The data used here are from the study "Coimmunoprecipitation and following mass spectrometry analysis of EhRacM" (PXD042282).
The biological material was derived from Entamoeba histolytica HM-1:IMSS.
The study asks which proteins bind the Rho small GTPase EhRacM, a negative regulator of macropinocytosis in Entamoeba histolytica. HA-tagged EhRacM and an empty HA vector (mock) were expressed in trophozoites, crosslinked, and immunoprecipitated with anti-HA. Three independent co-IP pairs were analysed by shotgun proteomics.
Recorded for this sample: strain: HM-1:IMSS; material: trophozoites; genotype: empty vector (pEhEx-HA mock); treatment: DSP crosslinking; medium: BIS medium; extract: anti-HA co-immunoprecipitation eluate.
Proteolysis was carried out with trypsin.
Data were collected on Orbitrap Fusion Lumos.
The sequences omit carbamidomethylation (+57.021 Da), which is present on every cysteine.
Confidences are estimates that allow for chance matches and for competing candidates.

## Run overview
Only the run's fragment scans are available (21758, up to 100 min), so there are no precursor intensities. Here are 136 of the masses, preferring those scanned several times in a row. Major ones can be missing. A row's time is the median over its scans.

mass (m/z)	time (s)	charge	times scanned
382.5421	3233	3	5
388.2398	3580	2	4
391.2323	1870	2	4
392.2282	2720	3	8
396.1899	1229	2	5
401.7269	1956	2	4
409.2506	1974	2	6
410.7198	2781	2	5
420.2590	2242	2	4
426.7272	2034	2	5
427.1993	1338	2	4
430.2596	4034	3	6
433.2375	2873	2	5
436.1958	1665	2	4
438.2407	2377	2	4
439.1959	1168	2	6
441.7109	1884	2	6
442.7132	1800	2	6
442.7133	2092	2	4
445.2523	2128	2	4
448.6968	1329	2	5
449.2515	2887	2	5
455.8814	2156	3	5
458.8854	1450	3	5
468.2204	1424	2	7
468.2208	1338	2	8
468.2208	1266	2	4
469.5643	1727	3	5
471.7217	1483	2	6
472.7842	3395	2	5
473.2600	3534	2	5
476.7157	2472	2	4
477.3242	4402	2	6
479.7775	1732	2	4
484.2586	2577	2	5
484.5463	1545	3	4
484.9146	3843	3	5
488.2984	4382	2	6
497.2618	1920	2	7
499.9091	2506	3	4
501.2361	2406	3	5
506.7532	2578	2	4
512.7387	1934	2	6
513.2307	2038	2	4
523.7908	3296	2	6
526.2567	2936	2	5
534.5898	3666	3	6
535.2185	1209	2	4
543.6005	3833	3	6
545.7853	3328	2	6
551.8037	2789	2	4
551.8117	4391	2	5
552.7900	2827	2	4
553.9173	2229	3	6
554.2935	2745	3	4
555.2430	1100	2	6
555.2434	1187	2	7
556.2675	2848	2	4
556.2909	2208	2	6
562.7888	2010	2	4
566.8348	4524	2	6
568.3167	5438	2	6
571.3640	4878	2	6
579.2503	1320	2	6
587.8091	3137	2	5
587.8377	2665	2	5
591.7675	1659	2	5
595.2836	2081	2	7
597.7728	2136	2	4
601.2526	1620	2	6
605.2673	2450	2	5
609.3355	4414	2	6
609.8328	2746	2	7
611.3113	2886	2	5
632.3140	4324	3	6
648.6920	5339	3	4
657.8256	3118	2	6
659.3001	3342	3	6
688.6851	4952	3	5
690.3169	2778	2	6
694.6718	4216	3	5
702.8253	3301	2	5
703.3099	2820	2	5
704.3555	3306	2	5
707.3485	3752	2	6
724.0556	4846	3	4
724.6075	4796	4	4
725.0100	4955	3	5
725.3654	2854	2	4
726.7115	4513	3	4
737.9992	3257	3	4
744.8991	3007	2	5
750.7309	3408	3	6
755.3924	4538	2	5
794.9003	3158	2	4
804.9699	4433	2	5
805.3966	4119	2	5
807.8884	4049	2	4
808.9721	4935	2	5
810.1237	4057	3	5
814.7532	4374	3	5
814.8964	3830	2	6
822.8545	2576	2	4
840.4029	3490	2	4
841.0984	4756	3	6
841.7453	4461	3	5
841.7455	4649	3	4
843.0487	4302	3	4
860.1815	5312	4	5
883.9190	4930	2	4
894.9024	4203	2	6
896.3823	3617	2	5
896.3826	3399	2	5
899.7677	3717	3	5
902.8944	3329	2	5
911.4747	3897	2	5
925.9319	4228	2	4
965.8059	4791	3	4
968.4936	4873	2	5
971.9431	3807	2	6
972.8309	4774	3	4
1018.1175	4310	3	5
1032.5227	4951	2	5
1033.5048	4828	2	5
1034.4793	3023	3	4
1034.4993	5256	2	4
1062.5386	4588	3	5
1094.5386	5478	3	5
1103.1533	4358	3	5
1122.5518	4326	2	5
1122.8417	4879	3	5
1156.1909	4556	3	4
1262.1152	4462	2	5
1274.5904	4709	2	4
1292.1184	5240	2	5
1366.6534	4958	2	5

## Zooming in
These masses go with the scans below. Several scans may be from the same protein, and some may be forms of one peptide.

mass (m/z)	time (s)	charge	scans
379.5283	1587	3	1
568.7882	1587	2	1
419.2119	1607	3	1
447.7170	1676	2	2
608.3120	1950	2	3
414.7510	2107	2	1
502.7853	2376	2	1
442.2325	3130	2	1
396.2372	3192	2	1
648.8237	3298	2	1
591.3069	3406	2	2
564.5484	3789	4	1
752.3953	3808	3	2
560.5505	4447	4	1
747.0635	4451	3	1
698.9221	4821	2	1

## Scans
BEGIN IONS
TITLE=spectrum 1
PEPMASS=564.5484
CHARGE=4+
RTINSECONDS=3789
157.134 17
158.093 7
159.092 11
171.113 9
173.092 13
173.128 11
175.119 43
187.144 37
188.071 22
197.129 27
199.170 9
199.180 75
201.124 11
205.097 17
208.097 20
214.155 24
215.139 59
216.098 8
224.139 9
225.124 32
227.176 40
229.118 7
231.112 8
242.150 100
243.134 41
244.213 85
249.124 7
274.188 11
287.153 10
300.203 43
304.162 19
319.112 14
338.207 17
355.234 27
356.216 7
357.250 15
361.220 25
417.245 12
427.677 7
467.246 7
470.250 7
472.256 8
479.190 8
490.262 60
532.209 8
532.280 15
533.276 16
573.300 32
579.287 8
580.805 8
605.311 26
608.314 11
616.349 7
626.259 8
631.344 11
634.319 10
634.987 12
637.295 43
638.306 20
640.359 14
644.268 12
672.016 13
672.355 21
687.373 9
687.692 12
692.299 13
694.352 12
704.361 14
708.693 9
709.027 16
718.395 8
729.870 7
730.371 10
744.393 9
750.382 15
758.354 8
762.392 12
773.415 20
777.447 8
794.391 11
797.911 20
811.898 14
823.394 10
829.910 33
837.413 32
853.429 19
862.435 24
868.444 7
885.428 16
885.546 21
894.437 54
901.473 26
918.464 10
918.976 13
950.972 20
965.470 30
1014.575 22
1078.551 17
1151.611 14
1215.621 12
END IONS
Assigned peaks: {"y1-NH3": 158.093, "y1": 175.119, "a2": 214.155, "b2-H2O": 224.139, "b2-NH3": 225.124, "b2": 242.150, "y2": 274.188, "b3-NH3": 338.207, "b3": 355.234, "int. LLE": 356.216, "y3": 361.220, "y4-H2O": 472.256, "y4": 490.262, "y5-CH4SO": 573.300, "b10-NH3++": 580.805, "y10++": 608.314, "y16+++": 634.319, "y5": 637.295, "y11-CH4SO++": 640.359, "y17+++": 672.016, "y11++": 672.355, "b18+++": 694.352, "y12++": 729.870, "y12++ isotope": 730.371, "b13-H2O++": 744.393, "y6": 750.382, "y13-CH4SO++": 762.392, "y7-CH4SO": 773.415, "y13++": 794.391, "y14-CH4SO++": 797.911, "y14++": 829.910, "y7": 837.413, "y15-CH4SO++": 862.435, "y15-H2O++": 885.428, "y15++": 894.437, "y8-CH4SO": 901.473, "y16-CH4SO++": 918.976, "y16++": 950.972, "y8": 965.470, "y9": 1078.551, "y10-CH4SO": 1151.611, "y10": 1215.621}
Best hit: LQLLEAEDKHIQSLM(ox)ESVR - 99%
Source protein: Vacuolar ATP synthase subunit E, putative (EHI_182550, C4LV36)

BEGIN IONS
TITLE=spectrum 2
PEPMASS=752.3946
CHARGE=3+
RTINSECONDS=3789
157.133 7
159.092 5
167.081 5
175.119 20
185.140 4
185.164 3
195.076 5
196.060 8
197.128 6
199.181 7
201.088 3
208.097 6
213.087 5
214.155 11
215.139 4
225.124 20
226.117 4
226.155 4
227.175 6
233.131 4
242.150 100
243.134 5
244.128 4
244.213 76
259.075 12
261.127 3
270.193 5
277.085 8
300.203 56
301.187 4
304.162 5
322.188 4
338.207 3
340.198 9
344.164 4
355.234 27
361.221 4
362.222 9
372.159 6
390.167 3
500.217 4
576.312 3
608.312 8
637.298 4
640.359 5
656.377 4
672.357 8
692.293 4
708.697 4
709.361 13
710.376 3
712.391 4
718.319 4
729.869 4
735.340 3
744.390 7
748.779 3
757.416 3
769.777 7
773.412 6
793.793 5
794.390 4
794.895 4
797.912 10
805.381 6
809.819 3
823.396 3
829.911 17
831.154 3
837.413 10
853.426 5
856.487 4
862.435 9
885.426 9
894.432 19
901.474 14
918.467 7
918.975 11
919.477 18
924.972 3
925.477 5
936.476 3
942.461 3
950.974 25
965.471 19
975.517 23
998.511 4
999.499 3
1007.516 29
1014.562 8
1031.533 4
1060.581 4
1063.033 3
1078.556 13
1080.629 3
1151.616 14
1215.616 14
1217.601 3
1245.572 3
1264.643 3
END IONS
Same neutral mass as scan 1, at another charge and at about the same time. Shared peaks include scan 1's y10, y10++, y11++, y12++, y13++, y14++, y15++ and y16++.
Assigned peaks: {"y1": 175.119, "int. LL-CO": 199.181, "int. EA": 201.088, "a2": 214.155, "int. LE-CO": 215.139, "b2-NH3": 225.124, "int. LL": 227.175, "int. LM(ox)-CO": 233.131, "b2": 242.150, "int. LE": 243.134, "int. DK": 244.128, "int. M(ox)E-H2O": 259.075, "int. LM(ox)": 261.127, "int. M(ox)E": 277.085, "b3-NH3": 338.207, "b3": 355.234, "y3": 361.221, "int. LM(ox)E-H2O": 372.159, "int. LM(ox)E": 390.167, "y10-CH4SO++": 576.312, "y10++": 608.312, "y5": 637.298, "y11-CH4SO++": 640.359, "y11++": 672.357, "y12++": 729.869, "b13-H2O++": 744.390, "y7-CH4SO": 773.412, "y13++": 794.390, "y13++ isotope": 794.895, "y14-CH4SO++": 797.912, "y14++": 829.911, "y7": 837.413, "y15-CH4SO++": 862.435, "y15-H2O++": 885.426, "y15++": 894.432, "y8-CH4SO": 901.474, "y16-CH4SO++": 918.975, "y16-CH4SO++ isotope": 919.477, "y16-NH3++": 942.461, "y16++": 950.974, "y8": 965.471, "y17-CH4SO++": 975.517, "y17-H2O++": 998.511, "y17++": 1007.516, "y9-CH4SO": 1014.562, "y18-NH3++": 1063.033, "y9": 1078.556, "y10-CH4SO": 1151.616, "y10": 1215.616}
Best hit: LQLLEAEDKHIQSLM(ox)ESVR - 99%
Source protein: Vacuolar ATP synthase subunit E, putative (EHI_182550, C4LV36)

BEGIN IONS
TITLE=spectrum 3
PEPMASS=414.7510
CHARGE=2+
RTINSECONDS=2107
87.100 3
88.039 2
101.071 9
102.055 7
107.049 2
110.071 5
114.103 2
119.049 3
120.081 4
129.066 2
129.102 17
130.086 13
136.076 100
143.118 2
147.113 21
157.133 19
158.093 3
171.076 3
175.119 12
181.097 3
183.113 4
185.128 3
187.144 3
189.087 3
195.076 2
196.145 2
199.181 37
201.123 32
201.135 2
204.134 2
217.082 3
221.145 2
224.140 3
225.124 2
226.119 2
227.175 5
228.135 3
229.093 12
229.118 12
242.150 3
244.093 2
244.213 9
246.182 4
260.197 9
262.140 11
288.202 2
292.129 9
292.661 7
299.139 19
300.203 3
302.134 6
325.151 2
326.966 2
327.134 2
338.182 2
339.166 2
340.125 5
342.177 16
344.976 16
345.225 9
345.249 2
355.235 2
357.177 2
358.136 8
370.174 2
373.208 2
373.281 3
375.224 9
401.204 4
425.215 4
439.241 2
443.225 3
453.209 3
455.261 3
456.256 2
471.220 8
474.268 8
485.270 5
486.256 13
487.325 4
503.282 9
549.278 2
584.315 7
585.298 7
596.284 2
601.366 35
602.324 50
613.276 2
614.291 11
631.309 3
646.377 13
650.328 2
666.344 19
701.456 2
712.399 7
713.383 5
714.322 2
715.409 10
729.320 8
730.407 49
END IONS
Assigned peaks: {"imm(Q)": 101.071, "imm(E)": 102.055, "y1-NH3": 158.093, "y1": 175.119, "a2": 199.181, "b2": 227.175, "y2": 288.202, "y5-H2O++": 292.661, "y3": 345.225, "b3": 355.235, "y4-H2O": 456.256, "y4": 474.268, "y5-H2O": 584.315, "y5-NH3": 585.298, "y5": 602.324, "y6": 715.409}
Best hit: LIQEGIR - 99%
Source protein: Vacuolar ATP synthase subunit E, putative (EHI_182550, C4LV36)
Apparently also in the isolation window: VENNLLK (2+, m/z 415.24): y1 147.113, b2 229.118, y2 260.197, y3 373.281, y4 487.325, y5 601.366, y6 730.407

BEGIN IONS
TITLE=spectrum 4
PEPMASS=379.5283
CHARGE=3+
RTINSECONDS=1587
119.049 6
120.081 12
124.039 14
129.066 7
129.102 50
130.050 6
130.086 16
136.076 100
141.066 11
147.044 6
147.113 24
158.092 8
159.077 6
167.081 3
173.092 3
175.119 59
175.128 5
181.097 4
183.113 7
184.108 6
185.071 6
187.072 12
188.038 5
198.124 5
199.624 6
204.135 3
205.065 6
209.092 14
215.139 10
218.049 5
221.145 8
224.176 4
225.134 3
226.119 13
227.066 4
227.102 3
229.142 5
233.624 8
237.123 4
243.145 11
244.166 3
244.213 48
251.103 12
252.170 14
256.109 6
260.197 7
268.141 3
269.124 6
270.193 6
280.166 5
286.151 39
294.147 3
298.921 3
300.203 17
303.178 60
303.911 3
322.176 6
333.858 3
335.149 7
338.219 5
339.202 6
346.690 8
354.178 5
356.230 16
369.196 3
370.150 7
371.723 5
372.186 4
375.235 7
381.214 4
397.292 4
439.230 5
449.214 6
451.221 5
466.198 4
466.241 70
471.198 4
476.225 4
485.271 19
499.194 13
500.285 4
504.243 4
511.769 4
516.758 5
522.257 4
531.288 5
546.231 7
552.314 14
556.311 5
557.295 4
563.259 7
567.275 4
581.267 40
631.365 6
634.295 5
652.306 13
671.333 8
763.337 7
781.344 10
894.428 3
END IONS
Assigned peaks: {"imm(Y)": 136.076, "y1-NH3": 158.092, "int. AD-CO": 159.077, "y1": 175.119, "int. AD": 187.072, "b2-H2O": 225.134, "b2-NH3": 226.119, "y3++": 233.624, "b2": 243.145, "y2-NH3": 286.151, "y2": 303.178, "b3-H2O": 338.219, "b3-NH3": 339.202, "b3": 356.230, "y3-NH3": 449.214, "y3": 466.241, "b4": 485.271, "y8++": 511.769, "b5": 556.311, "y4-H2O": 563.259, "y4": 581.267, "y5-H2O": 634.295, "y5": 652.306, "b6": 671.333, "y6-H2O": 763.337, "y6": 781.344, "y7": 894.428}
Best hit: NKLEADYQR - 99%
Source protein: Vacuolar ATP synthase subunit E, putative (EHI_182550, C4LV36)

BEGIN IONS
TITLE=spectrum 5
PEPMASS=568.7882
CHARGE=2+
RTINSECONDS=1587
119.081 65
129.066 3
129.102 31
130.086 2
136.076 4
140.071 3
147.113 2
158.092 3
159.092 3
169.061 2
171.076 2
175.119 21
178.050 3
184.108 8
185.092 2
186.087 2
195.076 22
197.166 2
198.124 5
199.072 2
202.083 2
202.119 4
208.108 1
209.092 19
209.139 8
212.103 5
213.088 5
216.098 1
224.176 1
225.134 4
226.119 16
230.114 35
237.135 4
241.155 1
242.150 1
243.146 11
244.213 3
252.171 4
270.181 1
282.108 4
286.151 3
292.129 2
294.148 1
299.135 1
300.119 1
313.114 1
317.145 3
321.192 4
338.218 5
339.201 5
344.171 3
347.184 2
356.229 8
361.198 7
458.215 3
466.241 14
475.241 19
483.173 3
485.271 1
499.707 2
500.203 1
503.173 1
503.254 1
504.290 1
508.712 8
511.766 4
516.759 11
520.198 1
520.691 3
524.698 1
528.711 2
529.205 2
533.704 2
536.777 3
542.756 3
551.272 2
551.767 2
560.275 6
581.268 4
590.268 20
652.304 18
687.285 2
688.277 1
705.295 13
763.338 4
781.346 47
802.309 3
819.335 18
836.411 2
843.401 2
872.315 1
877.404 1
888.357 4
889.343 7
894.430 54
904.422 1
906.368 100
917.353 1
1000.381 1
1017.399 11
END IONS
The same neutral mass as scan 4, in a different charge state and at about the same time. The peaks in common include that scan's b4, y1, y3, y4, y5, y6, y7 and y8++.
Assigned peaks: {"imm(Y)": 136.076, "y1-NH3": 158.092, "y1": 175.119, "b2-H2O": 225.134, "b2-NH3": 226.119, "b2": 243.146, "y2-NH3": 286.151, "b3-H2O": 338.218, "b3-NH3": 339.201, "b3": 356.229, "y3": 466.241, "b4": 485.271, "y8-NH3++": 503.254, "y8++": 511.766, "p-NH3++": 560.275, "y4": 581.268, "y5": 652.304, "y6-H2O": 763.338, "y6": 781.346, "y7-NH3": 877.404, "y7": 894.430}
Best hit: NKLEADYQR - 99%
Source protein: Vacuolar ATP synthase subunit E, putative (EHI_182550, C4LV36)
Apparently also in the isolation window: TQSNDDNWR (2+, m/z 568.24): b2 230.114, b3 317.145, y2 361.198, y3 475.241, y4 590.268, y5 705.295, y6 819.335, y7 906.368

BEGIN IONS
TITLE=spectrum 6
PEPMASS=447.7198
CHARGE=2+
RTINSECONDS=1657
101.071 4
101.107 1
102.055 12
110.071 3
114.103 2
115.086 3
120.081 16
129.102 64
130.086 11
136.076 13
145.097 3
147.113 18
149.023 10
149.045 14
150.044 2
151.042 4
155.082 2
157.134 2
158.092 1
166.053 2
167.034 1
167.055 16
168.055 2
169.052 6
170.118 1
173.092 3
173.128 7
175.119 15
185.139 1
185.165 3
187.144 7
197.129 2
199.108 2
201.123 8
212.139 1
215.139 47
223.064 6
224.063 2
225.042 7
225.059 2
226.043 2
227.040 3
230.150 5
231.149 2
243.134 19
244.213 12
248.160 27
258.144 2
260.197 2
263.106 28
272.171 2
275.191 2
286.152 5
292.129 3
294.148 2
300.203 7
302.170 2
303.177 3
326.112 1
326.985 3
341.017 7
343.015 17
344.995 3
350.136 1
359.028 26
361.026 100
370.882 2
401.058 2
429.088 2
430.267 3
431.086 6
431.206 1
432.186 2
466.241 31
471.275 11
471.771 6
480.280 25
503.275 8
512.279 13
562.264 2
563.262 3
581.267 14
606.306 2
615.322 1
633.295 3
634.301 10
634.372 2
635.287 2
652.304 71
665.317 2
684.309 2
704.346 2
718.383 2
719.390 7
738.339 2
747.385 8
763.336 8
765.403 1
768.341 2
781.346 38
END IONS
Compared with scan 5, the neutral mass is about 242.14 Da lighter. Shared peaks include scan 5's y1, y3, y4, y5 and y6. Moved by the same mass: scan 5's b4 to 243.134 (b2 here).
Assigned peaks: {"imm(Q)": 101.071, "imm(E)": 102.055, "imm(Y)": 136.076, "y1-NH3": 158.092, "y1": 175.119, "a2": 215.139, "b2": 243.134, "y2-NH3": 286.152, "y2": 303.177, "int. ADY": 350.136, "y3": 466.241, "y4-H2O": 563.262, "y4": 581.267, "y5": 652.304, "y6-H2O": 763.336, "y6": 781.346}
Best hit: LEADYQR - 99%
Source protein: Vacuolar ATP synthase subunit E, putative (EHI_182550, C4LV36)

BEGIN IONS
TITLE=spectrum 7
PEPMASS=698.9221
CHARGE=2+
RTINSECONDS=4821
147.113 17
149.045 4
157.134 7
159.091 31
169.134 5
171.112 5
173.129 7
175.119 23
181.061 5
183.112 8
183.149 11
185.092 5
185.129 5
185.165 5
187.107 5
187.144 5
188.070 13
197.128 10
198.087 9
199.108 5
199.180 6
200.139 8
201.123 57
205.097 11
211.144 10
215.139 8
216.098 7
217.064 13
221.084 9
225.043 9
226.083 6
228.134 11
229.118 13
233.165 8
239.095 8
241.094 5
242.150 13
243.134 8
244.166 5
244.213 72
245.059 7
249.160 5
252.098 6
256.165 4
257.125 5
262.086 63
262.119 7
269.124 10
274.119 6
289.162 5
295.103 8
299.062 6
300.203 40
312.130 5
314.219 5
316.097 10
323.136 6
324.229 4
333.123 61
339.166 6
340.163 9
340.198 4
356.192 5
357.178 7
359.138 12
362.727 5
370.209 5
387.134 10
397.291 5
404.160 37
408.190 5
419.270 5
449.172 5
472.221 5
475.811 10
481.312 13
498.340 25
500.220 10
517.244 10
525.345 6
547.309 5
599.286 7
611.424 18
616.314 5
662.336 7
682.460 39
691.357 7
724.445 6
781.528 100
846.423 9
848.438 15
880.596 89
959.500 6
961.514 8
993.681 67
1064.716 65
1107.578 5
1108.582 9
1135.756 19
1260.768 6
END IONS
Assigned peaks: {"int. AL-CO": 157.134, "int. VA": 171.112, "y1": 175.119, "int. LP-CO": 183.149, "int. AL": 185.129, "b2-CH4SO": 198.087, "int. LP": 211.144, "b2-NH3": 245.059, "int. AAL": 256.165, "int. NAA": 257.125, "b2": 262.086, "b3-CH4SO": 269.124, "b3-NH3": 316.097, "int. LPL": 324.229, "b3": 333.123, "b4-CH4SO": 340.163, "int. NAAL": 370.209, "b4-NH3": 387.134, "b4": 404.160, "y4-NH3": 481.312, "y4": 498.340, "b5-NH3": 500.220, "b5": 517.244, "b6-NH3": 599.286, "y5": 611.424, "b6": 616.314, "y6": 682.460, "y7": 781.528, "y8": 880.596, "y9": 993.681, "y10": 1064.716, "y11": 1135.756}
Best hit: M(ox)NAALVVALPLIR - 99%
Source protein: Vacuolar ATP synthase subunit E, putative (EHI_182550, C4LV36)

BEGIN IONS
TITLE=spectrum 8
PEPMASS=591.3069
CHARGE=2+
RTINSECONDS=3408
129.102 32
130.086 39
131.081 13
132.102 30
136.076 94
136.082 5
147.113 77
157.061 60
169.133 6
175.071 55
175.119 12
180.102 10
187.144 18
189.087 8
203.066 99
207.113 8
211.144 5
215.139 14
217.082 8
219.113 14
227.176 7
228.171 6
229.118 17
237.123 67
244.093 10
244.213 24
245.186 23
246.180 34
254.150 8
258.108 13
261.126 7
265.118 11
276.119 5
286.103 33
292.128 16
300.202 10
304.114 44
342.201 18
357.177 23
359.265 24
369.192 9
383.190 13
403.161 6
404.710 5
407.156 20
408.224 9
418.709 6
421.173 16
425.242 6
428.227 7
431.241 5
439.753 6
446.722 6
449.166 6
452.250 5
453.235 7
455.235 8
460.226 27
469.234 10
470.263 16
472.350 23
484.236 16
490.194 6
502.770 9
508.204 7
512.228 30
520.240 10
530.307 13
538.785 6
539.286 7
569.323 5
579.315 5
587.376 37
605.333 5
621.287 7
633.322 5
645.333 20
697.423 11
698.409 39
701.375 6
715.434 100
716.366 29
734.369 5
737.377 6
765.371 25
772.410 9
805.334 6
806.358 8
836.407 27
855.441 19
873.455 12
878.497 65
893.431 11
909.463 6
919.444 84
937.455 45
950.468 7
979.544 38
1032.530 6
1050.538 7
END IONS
Assigned peaks: {"y1-H2O": 129.102, "y1-NH3": 130.086, "imm(Y)": 136.076, "y1": 147.113, "a2": 175.071, "int. DT-CO": 189.087, "b2": 203.066, "int. DT": 217.082, "int. LL": 227.176, "y2-H2O": 228.171, "int. DL": 229.118, "int. TY-CO": 237.123, "int. QD": 244.093, "y2": 246.180, "int. TY": 265.118, "a3": 276.119, "b3-H2O": 286.103, "int. YQ": 292.128, "b3": 304.114, "int. DLL": 342.201, "int. QDL": 357.177, "y3": 359.265, "int. YQD": 407.156, "y7-NH3++": 431.241, "y7++": 439.753, "b4-H2O": 449.166, "int. QDLL": 470.263, "y4": 472.350, "int. DTYQ": 508.204, "int. YQDL": 520.240, "y9-H2O++": 538.785, "y9-H2O++ isotope": 539.286, "y5": 587.376, "y6-H2O": 697.423, "y6-NH3": 698.409, "y6": 715.434, "b7-H2O": 805.334, "y7": 878.497, "y8": 979.544}
Best hit: SDTYQDLLVK - 99%
Source protein: Vacuolar ATP synthase subunit E, putative (EHI_182550, C4LV36)
Apparently also in the isolation window: QKEPLLDAYADNIQR (3+, m/z 591.98): y1 175.119, y4 530.307, y5 645.333, y6 716.366, y8 950.468

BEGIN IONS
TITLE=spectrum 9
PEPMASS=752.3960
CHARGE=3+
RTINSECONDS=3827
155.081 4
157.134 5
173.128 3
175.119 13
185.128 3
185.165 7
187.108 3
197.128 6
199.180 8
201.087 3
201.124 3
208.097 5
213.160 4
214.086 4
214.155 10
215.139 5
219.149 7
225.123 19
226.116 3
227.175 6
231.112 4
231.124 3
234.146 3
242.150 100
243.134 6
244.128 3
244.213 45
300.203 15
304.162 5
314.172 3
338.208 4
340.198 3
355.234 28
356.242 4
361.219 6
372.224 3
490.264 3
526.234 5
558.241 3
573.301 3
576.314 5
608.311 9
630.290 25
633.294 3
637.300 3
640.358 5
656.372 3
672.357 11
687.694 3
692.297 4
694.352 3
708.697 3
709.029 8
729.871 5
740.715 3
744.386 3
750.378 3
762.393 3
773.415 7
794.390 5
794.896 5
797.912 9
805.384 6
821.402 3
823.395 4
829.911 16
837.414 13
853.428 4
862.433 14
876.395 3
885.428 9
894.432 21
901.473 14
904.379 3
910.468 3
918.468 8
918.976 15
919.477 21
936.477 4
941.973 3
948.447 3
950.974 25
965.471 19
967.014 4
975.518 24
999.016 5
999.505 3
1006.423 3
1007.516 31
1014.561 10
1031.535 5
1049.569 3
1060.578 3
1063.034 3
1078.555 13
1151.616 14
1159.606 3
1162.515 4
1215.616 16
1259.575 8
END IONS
Same neutral mass as scan 1, in a different charge state. Recurring here: scan 1's y10, y10++, y11++, y12++, y13++, y14++, y15++ and y16++.
Assigned peaks: {"int. SL-CO": 173.128, "y1": 175.119, "int. SV": 187.108, "int. LL-CO": 199.180, "int. EA": 201.087, "int. SL": 201.124, "a2": 214.155, "int. LE-CO": 215.139, "b2-NH3": 225.123, "int. LL": 227.175, "b2": 242.150, "int. LE": 243.134, "int. DK": 244.128, "int. LEA": 314.172, "b3-NH3": 338.208, "b3": 355.234, "y3": 361.219, "y4": 490.264, "y5-CH4SO": 573.301, "y10-CH4SO++": 576.314, "y10++": 608.311, "y5": 637.300, "y11-CH4SO++": 640.358, "y11++": 672.357, "y12++": 729.871, "y6": 750.378, "y13-CH4SO++": 762.393, "y7-CH4SO": 773.415, "y13++": 794.390, "y13++ isotope": 794.896, "y14-CH4SO++": 797.912, "y14-NH3++": 821.402, "y14++": 829.911, "y7": 837.414, "y15-CH4SO++": 862.433, "y15-H2O++": 885.428, "y15++": 894.432, "y8-CH4SO": 901.473, "y16-CH4SO++": 918.976, "y16-CH4SO++ isotope": 919.477, "y16-H2O++": 941.973, "y8-NH3": 948.447, "y16++": 950.974, "y8": 965.471, "y17-CH4SO++": 975.518, "y17++": 1007.516, "y9-CH4SO": 1014.561, "y18-NH3++": 1063.034, "y9": 1078.555, "y10-CH4SO": 1151.616, "b10-H2O": 1159.606, "y10": 1215.616}
Best hit: LQLLEAEDKHIQSLM(ox)ESVR - 99%
Source protein: Vacuolar ATP synthase subunit E, putative (EHI_182550, C4LV36)

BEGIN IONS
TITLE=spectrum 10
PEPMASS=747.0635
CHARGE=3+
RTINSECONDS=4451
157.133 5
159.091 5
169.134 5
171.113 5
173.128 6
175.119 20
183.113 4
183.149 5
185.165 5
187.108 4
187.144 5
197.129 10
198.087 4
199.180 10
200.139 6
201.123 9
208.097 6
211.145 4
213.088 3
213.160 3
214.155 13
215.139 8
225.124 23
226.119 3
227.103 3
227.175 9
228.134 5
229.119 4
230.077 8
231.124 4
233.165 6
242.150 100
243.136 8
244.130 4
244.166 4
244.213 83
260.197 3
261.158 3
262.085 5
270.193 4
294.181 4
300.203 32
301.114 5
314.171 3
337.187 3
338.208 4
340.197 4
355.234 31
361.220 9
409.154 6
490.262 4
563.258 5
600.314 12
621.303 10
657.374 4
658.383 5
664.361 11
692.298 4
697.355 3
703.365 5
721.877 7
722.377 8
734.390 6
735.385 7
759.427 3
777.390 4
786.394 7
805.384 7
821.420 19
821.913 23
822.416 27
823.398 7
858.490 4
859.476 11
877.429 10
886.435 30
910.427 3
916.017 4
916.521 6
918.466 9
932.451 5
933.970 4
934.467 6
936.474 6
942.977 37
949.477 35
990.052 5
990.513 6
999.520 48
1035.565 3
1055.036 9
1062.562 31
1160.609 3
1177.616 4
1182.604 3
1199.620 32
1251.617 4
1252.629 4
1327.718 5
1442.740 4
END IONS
Against scan 2, this peptide measures about 15.99 Da lighter. The peaks in common include scan 2's b2, b3, y1 and y3. Moved by the same mass: scan 2's y5 to 621.303, y7 to 821.420, y8 to 949.477, y9 to 1062.562, y10 to 1199.620.
Assigned peaks: {"int. SL-CO": 173.128, "y1": 175.119, "int. SL-H2O": 183.113, "int. SV": 187.108, "int. LL-CO": 199.180, "int. SL": 201.123, "a2": 214.155, "int. LE-CO": 215.139, "b2-NH3": 225.124, "int. LL": 227.175, "b2": 242.150, "int. LE": 243.136, "int. DK": 244.130, "int. LEA": 314.171, "b3-NH3": 338.208, "b3": 355.234, "y3": 361.220, "y4": 490.262, "y10++": 600.314, "y5": 621.303, "y11++": 664.361, "y12++": 721.877, "y12++ isotope": 722.377, "y6": 734.390, "y13-H2O++": 777.390, "y13++": 786.394, "y7": 821.420, "y14++": 821.913, "y14++ isotope": 822.416, "y15-H2O++": 877.429, "y15++": 886.435, "y8-NH3": 932.451, "y16-H2O++": 933.970, "y16-NH3++": 934.467, "y16++": 942.977, "y8": 949.477, "y17-H2O++": 990.513, "y17++": 999.520, "y18-NH3++": 1055.036, "y9": 1062.562, "b10": 1177.616, "y10-NH3": 1182.604, "y10": 1199.620, "y11": 1327.718, "y12": 1442.740}
Best hit: LQLLEAEDKHIQSLMESVR - 99%
Source protein: Vacuolar ATP synthase subunit E, putative (EHI_182550, C4LV36)

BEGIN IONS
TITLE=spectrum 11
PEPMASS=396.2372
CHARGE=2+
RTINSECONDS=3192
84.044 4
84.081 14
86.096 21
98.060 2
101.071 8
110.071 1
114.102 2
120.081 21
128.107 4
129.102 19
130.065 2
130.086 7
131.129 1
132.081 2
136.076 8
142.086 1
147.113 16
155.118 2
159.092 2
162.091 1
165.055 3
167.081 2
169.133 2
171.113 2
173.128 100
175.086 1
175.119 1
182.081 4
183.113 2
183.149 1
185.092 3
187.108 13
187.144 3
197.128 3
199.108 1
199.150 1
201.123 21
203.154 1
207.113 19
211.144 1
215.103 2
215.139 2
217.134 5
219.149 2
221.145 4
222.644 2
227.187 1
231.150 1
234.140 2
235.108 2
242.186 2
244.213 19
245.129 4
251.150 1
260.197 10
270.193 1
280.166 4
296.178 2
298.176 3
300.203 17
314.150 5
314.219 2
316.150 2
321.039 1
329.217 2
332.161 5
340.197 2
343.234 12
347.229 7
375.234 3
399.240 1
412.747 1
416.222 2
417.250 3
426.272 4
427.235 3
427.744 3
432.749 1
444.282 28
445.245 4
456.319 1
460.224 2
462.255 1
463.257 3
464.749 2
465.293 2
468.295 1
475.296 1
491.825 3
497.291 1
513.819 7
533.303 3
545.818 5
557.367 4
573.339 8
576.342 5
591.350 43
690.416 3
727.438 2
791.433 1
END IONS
Assigned peaks: {"imm(K-NH3)": 84.081, "imm(L/I)": 86.096, "imm(F)": 120.081, "y1-H2O": 129.102, "y1-NH3": 130.086, "y1": 147.113, "int. PS-H2O": 167.081, "a2": 173.128, "b2-H2O": 183.113, "int. PS": 185.092, "b2": 201.123, "int. FP-CO": 217.134, "y4++": 222.644, "y2-H2O": 242.186, "int. FP": 245.129, "y2": 260.197, "int. PSL-H2O": 280.166, "y5++": 296.178, "int. PSL": 298.176, "int. FPS-H2O": 314.150, "y3-H2O": 329.217, "int. FPS": 332.161, "y3": 347.229, "a4": 417.250, "y4-H2O": 426.272, "b4-H2O": 427.235, "y4": 444.282, "b4": 445.245, "y5-H2O": 573.339, "y5": 591.350, "y6": 690.416}
Best hit: TVFPSLK - 99%
Source protein: Vacuolar ATP synthase subunit E, putative (EHI_182550, C4LV36)

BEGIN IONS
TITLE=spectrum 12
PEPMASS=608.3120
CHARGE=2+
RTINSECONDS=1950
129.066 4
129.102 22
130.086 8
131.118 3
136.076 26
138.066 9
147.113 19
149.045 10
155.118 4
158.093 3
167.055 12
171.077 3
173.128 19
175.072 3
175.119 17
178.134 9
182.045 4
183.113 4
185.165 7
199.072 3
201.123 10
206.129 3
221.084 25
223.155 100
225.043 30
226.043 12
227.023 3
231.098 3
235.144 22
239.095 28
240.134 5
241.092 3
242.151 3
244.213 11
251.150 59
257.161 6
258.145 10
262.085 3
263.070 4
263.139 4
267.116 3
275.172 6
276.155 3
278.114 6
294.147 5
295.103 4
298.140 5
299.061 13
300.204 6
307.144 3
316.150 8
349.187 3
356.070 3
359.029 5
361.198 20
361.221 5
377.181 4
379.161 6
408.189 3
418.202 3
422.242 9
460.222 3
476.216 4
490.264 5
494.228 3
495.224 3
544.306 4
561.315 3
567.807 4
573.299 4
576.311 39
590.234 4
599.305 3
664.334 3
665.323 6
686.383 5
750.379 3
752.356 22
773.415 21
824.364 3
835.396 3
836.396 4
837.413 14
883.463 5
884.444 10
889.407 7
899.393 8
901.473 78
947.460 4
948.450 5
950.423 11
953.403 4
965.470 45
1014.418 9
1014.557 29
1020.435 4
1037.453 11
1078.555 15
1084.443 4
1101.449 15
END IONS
Relative to scan 2, this peptide measures about 1039.55 Da lighter. Recurring here: scan 2's y1, y3, y7, y8 and y9.
Assigned peaks: {"y1-NH3": 158.093, "y1": 175.119, "a2": 223.155, "b2": 251.150, "y2-NH3": 257.161, "b3-H2O": 361.198, "y3": 361.221, "int. QSLM(ox)": 476.216, "y4": 490.264, "b5-H2O": 561.315, "y5-CH4SO": 573.299, "p-CH4SO++": 576.311, "p-H2O++": 599.305, "y6-CH4SO": 686.383, "y6": 750.379, "y7-CH4SO": 773.415, "y7": 837.413, "y8-CH4SO": 901.473, "y8-H2O": 947.460, "y8-NH3": 948.450, "y8": 965.470, "y9-CH4SO": 1014.557, "y9": 1078.555}
Best hit: HIQSLM(ox)ESVR - 99%
Source protein: Vacuolar ATP synthase subunit E, putative (EHI_182550, C4LV36)
Apparently also in the isolation window: LSDM(ox)SNEFQK (2+, m/z 607.77): y1 147.113, b2 201.123, y2 275.172, b3 316.150, y3 422.242, y5 665.323, y6 752.356, y7 899.393, y8 1014.418, y9 1101.449

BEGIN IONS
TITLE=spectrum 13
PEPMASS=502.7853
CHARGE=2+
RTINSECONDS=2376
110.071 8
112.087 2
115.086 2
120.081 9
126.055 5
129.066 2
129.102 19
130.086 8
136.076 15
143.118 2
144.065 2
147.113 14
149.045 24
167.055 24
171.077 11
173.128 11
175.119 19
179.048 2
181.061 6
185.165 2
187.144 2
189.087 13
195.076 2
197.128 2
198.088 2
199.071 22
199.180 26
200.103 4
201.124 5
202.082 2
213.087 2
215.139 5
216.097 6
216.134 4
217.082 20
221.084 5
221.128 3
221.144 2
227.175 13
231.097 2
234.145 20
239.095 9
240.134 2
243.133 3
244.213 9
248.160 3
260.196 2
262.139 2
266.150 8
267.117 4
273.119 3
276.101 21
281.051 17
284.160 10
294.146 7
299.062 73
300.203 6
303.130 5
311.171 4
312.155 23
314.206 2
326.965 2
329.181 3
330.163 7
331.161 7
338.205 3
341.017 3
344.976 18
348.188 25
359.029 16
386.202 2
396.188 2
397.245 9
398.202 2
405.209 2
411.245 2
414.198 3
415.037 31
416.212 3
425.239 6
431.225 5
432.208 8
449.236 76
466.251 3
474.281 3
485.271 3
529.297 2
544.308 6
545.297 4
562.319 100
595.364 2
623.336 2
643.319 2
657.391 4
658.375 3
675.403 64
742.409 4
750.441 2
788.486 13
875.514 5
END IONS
Assigned peaks: nothing assigned
Best hit: no peptide assigned

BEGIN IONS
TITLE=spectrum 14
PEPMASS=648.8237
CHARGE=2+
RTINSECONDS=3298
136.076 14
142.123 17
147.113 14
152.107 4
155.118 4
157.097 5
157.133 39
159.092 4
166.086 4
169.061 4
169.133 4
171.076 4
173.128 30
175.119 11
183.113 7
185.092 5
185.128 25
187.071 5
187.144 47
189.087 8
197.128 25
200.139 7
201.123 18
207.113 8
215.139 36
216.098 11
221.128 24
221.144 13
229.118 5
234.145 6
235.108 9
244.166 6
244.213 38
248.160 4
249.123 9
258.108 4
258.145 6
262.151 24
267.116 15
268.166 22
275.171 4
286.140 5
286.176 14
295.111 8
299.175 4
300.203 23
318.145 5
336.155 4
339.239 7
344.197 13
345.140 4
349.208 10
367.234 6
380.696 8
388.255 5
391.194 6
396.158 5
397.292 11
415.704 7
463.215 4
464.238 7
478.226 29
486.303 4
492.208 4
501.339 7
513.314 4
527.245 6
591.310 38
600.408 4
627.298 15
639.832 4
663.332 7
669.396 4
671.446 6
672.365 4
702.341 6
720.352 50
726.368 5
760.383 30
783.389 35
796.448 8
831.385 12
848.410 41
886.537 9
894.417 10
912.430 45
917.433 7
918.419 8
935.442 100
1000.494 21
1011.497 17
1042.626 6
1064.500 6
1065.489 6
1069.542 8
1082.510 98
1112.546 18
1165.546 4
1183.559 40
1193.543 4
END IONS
Assigned peaks: {"int. LS-CO": 173.128, "y1": 175.119, "int. LS-H2O": 183.113, "a2": 187.144, "b2-H2O": 197.128, "int. LS": 201.123, "int. FS-CO": 207.113, "b2": 215.139, "int. SQ": 216.098, "int. TF-CO": 221.128, "int. FS": 235.108, "int. TF": 249.123, "int. QE": 258.108, "y2": 262.151, "int. TFS-H2O": 318.145, "int. TFS": 336.155, "b3-H2O": 344.197, "int. SQE": 345.140, "y3": 391.194, "y7-H2O++": 415.704, "y4": 478.226, "int. FSQE": 492.208, "y5": 591.310, "y6-H2O": 702.341, "y6": 720.352, "y7-NH3": 831.385, "y7": 848.410, "y8-H2O": 917.433, "y8-NH3": 918.419, "y8": 935.442, "y9-H2O": 1064.500, "y9-NH3": 1065.489, "y9": 1082.510, "y10-H2O": 1165.546, "y10": 1183.559}
Best hit: ITFSQELSESR - 99%
Source protein: Vacuolar ATP synthase subunit E, putative (EHI_182550, C4LV36)

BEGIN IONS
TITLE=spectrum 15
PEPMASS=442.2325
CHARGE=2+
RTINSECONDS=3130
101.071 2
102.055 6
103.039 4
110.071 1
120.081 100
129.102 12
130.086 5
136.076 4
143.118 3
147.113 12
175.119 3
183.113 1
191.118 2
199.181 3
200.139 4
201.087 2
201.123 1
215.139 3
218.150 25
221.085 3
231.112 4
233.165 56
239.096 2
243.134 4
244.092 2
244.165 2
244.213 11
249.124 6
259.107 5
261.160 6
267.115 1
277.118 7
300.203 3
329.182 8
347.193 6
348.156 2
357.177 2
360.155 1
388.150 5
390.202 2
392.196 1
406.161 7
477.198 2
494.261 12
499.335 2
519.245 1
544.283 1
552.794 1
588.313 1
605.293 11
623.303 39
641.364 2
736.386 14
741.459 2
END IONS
Assigned peaks: {"imm(E)": 102.055, "imm(F)": 120.081, "y1-H2O": 129.102, "y1-NH3": 130.086, "y1": 147.113, "y2-H2O": 200.139, "int. EA": 201.087, "y2-NH3": 201.123, "int. IE-CO": 215.139, "y2": 218.150, "a2": 233.165, "int. IE": 243.134, "int. EF-CO": 249.124, "int. EF-H2O": 259.107, "b2": 261.160, "int. EF": 277.118, "y3-H2O": 329.182, "y3": 347.193, "int. FEA": 348.156, "int. EFE-H2O": 388.150, "b3": 390.202, "int. EFE": 406.161, "int. EFEA": 477.198, "y4": 494.261, "int. IEFE": 519.245, "y5-H2O": 605.293, "y5": 623.303, "y6": 736.386}
Best hit: FIEFEAK - 99%
Source protein: Vacuolar ATP synthase subunit E, putative (EHI_182550, C4LV36)

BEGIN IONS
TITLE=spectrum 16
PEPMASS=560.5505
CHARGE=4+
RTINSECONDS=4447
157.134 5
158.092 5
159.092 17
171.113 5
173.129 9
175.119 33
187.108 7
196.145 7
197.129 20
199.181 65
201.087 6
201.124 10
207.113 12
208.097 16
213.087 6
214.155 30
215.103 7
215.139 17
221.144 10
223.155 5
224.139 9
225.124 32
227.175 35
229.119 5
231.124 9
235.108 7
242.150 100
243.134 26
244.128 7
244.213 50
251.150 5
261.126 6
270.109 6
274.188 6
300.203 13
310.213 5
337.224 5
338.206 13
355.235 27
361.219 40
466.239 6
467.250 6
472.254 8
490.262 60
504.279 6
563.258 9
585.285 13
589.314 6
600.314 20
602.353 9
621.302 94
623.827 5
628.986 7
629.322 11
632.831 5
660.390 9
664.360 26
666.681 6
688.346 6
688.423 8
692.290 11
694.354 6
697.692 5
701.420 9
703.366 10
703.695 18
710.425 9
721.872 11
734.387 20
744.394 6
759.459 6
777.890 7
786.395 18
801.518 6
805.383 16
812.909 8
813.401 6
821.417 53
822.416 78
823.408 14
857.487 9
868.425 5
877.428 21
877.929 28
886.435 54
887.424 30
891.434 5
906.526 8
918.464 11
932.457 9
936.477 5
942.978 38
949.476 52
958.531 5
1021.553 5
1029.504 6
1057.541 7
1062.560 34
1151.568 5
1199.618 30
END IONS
The same neutral mass as scan 10, at another charge and at about the same time. Shared peaks include that scan's y9, y10, y10++, y11++, y12++, y13++, y15++ and y16++.
Assigned peaks: {"y1-NH3": 158.092, "int. SL-CO": 173.129, "y1": 175.119, "int. SV": 187.108, "int. LL-CO": 199.181, "int. EA": 201.087, "int. SL": 201.124, "a2": 214.155, "int. LE-CO": 215.139, "int. HI-CO": 223.155, "b2-H2O": 224.139, "b2-NH3": 225.124, "int. LL": 227.175, "b2": 242.150, "int. LE": 243.134, "int. DK": 244.128, "int. HI": 251.150, "y2": 274.188, "b3-H2O": 337.224, "b3-NH3": 338.206, "b3": 355.235, "y3": 361.219, "y8-H2O++": 466.239, "y4-H2O": 472.254, "y4": 490.262, "b10++": 589.314, "y10++": 600.314, "y5": 621.302, "y16+++": 628.986, "y16+++ isotope": 629.322, "y11++": 664.360, "y17+++": 666.681, "y12++": 721.872, "y6": 734.387, "b13-H2O++": 744.394, "y13-NH3++": 777.890, "y13++": 786.395, "y14-H2O++": 812.909, "y14-NH3++": 813.401, "y7": 821.417, "y15-H2O++": 877.428, "y15-NH3++": 877.929, "y15++": 886.435, "y8-NH3": 932.457, "y16++": 942.978, "y8": 949.476, "y9": 1062.560, "y10": 1199.618}
Best hit: LQLLEAEDKHIQSLMESVR - 99%
Source protein: Vacuolar ATP synthase subunit E, putative (EHI_182550, C4LV36)

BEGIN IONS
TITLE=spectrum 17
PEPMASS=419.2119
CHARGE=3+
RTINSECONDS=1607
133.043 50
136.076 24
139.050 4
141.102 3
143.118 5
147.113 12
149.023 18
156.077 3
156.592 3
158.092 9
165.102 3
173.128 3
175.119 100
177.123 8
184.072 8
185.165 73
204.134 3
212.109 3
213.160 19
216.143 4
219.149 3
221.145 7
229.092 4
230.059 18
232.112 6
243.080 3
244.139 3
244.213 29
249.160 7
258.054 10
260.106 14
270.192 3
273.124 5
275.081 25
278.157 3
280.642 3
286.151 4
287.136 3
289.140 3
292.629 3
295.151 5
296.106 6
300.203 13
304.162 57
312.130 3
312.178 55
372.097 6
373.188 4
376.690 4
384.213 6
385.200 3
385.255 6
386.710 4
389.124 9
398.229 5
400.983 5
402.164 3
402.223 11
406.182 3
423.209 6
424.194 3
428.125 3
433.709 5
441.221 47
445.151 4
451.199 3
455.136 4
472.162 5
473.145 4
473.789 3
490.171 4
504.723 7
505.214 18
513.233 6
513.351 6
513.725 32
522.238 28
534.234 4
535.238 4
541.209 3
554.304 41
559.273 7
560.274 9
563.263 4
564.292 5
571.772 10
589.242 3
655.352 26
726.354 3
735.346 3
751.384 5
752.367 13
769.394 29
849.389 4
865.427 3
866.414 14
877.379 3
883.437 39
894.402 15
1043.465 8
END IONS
Assigned peaks: {"imm(C(cam))": 133.043, "y2++": 156.592, "y1-NH3": 158.092, "y1": 175.119, "a2": 185.165, "y3-H2O++": 212.109, "b2": 213.160, "int. NN": 229.092, "int. VC-CO": 232.112, "int. VC": 260.106, "int. CN": 275.081, "y2-NH3": 295.151, "y2": 312.178, "b3": 373.188, "y6-NH3++": 376.690, "y6++": 385.200, "int. CNN": 389.124, "y3-H2O": 423.209, "y3-NH3": 424.194, "y7-NH3++": 433.709, "y3": 441.221, "int. CNNT": 490.171, "y8-H2O++": 513.233, "y8-NH3++": 513.725, "y8++": 522.238, "y4": 554.304, "y9-NH3++": 563.263, "y9++": 571.772, "y5": 655.352, "y6-H2O": 751.384, "y6-NH3": 752.367, "y6": 769.394, "y7-H2O": 865.427, "y7-NH3": 866.414, "y7": 883.437, "y8": 1043.465}
Best hit: IVCNNTLEHR - 99%
Source protein: Vacuolar ATP synthase subunit E, putative (EHI_182550, C4LV36)

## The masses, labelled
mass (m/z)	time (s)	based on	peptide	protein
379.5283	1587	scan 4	NKLEADYQR	Vacuolar ATP synthase subunit E, putative (C4LV36)
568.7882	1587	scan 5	NKLEADYQR	Vacuolar ATP synthase subunit E, putative (C4LV36)
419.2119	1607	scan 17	IVCNNTLEHR	Vacuolar ATP synthase subunit E, putative (C4LV36)
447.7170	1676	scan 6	LEADYQR	Vacuolar ATP synthase subunit E, putative (C4LV36)
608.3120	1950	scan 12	HIQSLM(ox)ESVR	Vacuolar ATP synthase subunit E, putative (C4LV36)
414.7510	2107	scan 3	LIQEGIR	Vacuolar ATP synthase subunit E, putative (C4LV36)
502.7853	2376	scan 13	unassigned	-
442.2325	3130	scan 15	FIEFEAK	Vacuolar ATP synthase subunit E, putative (C4LV36)
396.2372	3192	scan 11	TVFPSLK	Vacuolar ATP synthase subunit E, putative (C4LV36)
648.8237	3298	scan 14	ITFSQELSESR	Vacuolar ATP synthase subunit E, putative (C4LV36)
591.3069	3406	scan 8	SDTYQDLLVK	Vacuolar ATP synthase subunit E, putative (C4LV36)
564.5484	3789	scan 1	LQLLEAEDKHIQSLM(ox)ESVR	Vacuolar ATP synthase subunit E, putative (C4LV36)
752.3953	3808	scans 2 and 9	LQLLEAEDKHIQSLM(ox)ESVR	Vacuolar ATP synthase subunit E, putative (C4LV36)
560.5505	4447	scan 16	LQLLEAEDKHIQSLMESVR	Vacuolar ATP synthase subunit E, putative (C4LV36)
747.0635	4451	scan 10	LQLLEAEDKHIQSLMESVR	Vacuolar ATP synthase subunit E, putative (C4LV36)
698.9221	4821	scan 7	M(ox)NAALVVALPLIR	Vacuolar ATP synthase subunit E, putative (C4LV36)

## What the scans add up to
- Scans 1, 2, 3, 4, 5, 6, 7, 8, 9, 10, 11, 12, 14, 15, 16 and 17: 11 peptides of Vacuolar ATP synthase subunit E, putative (EHI_182550, C4LV36). These scans cover residues 16-22, 49-57, 68-97, 106-122, 182-204 and 206-212 of its 218 residues.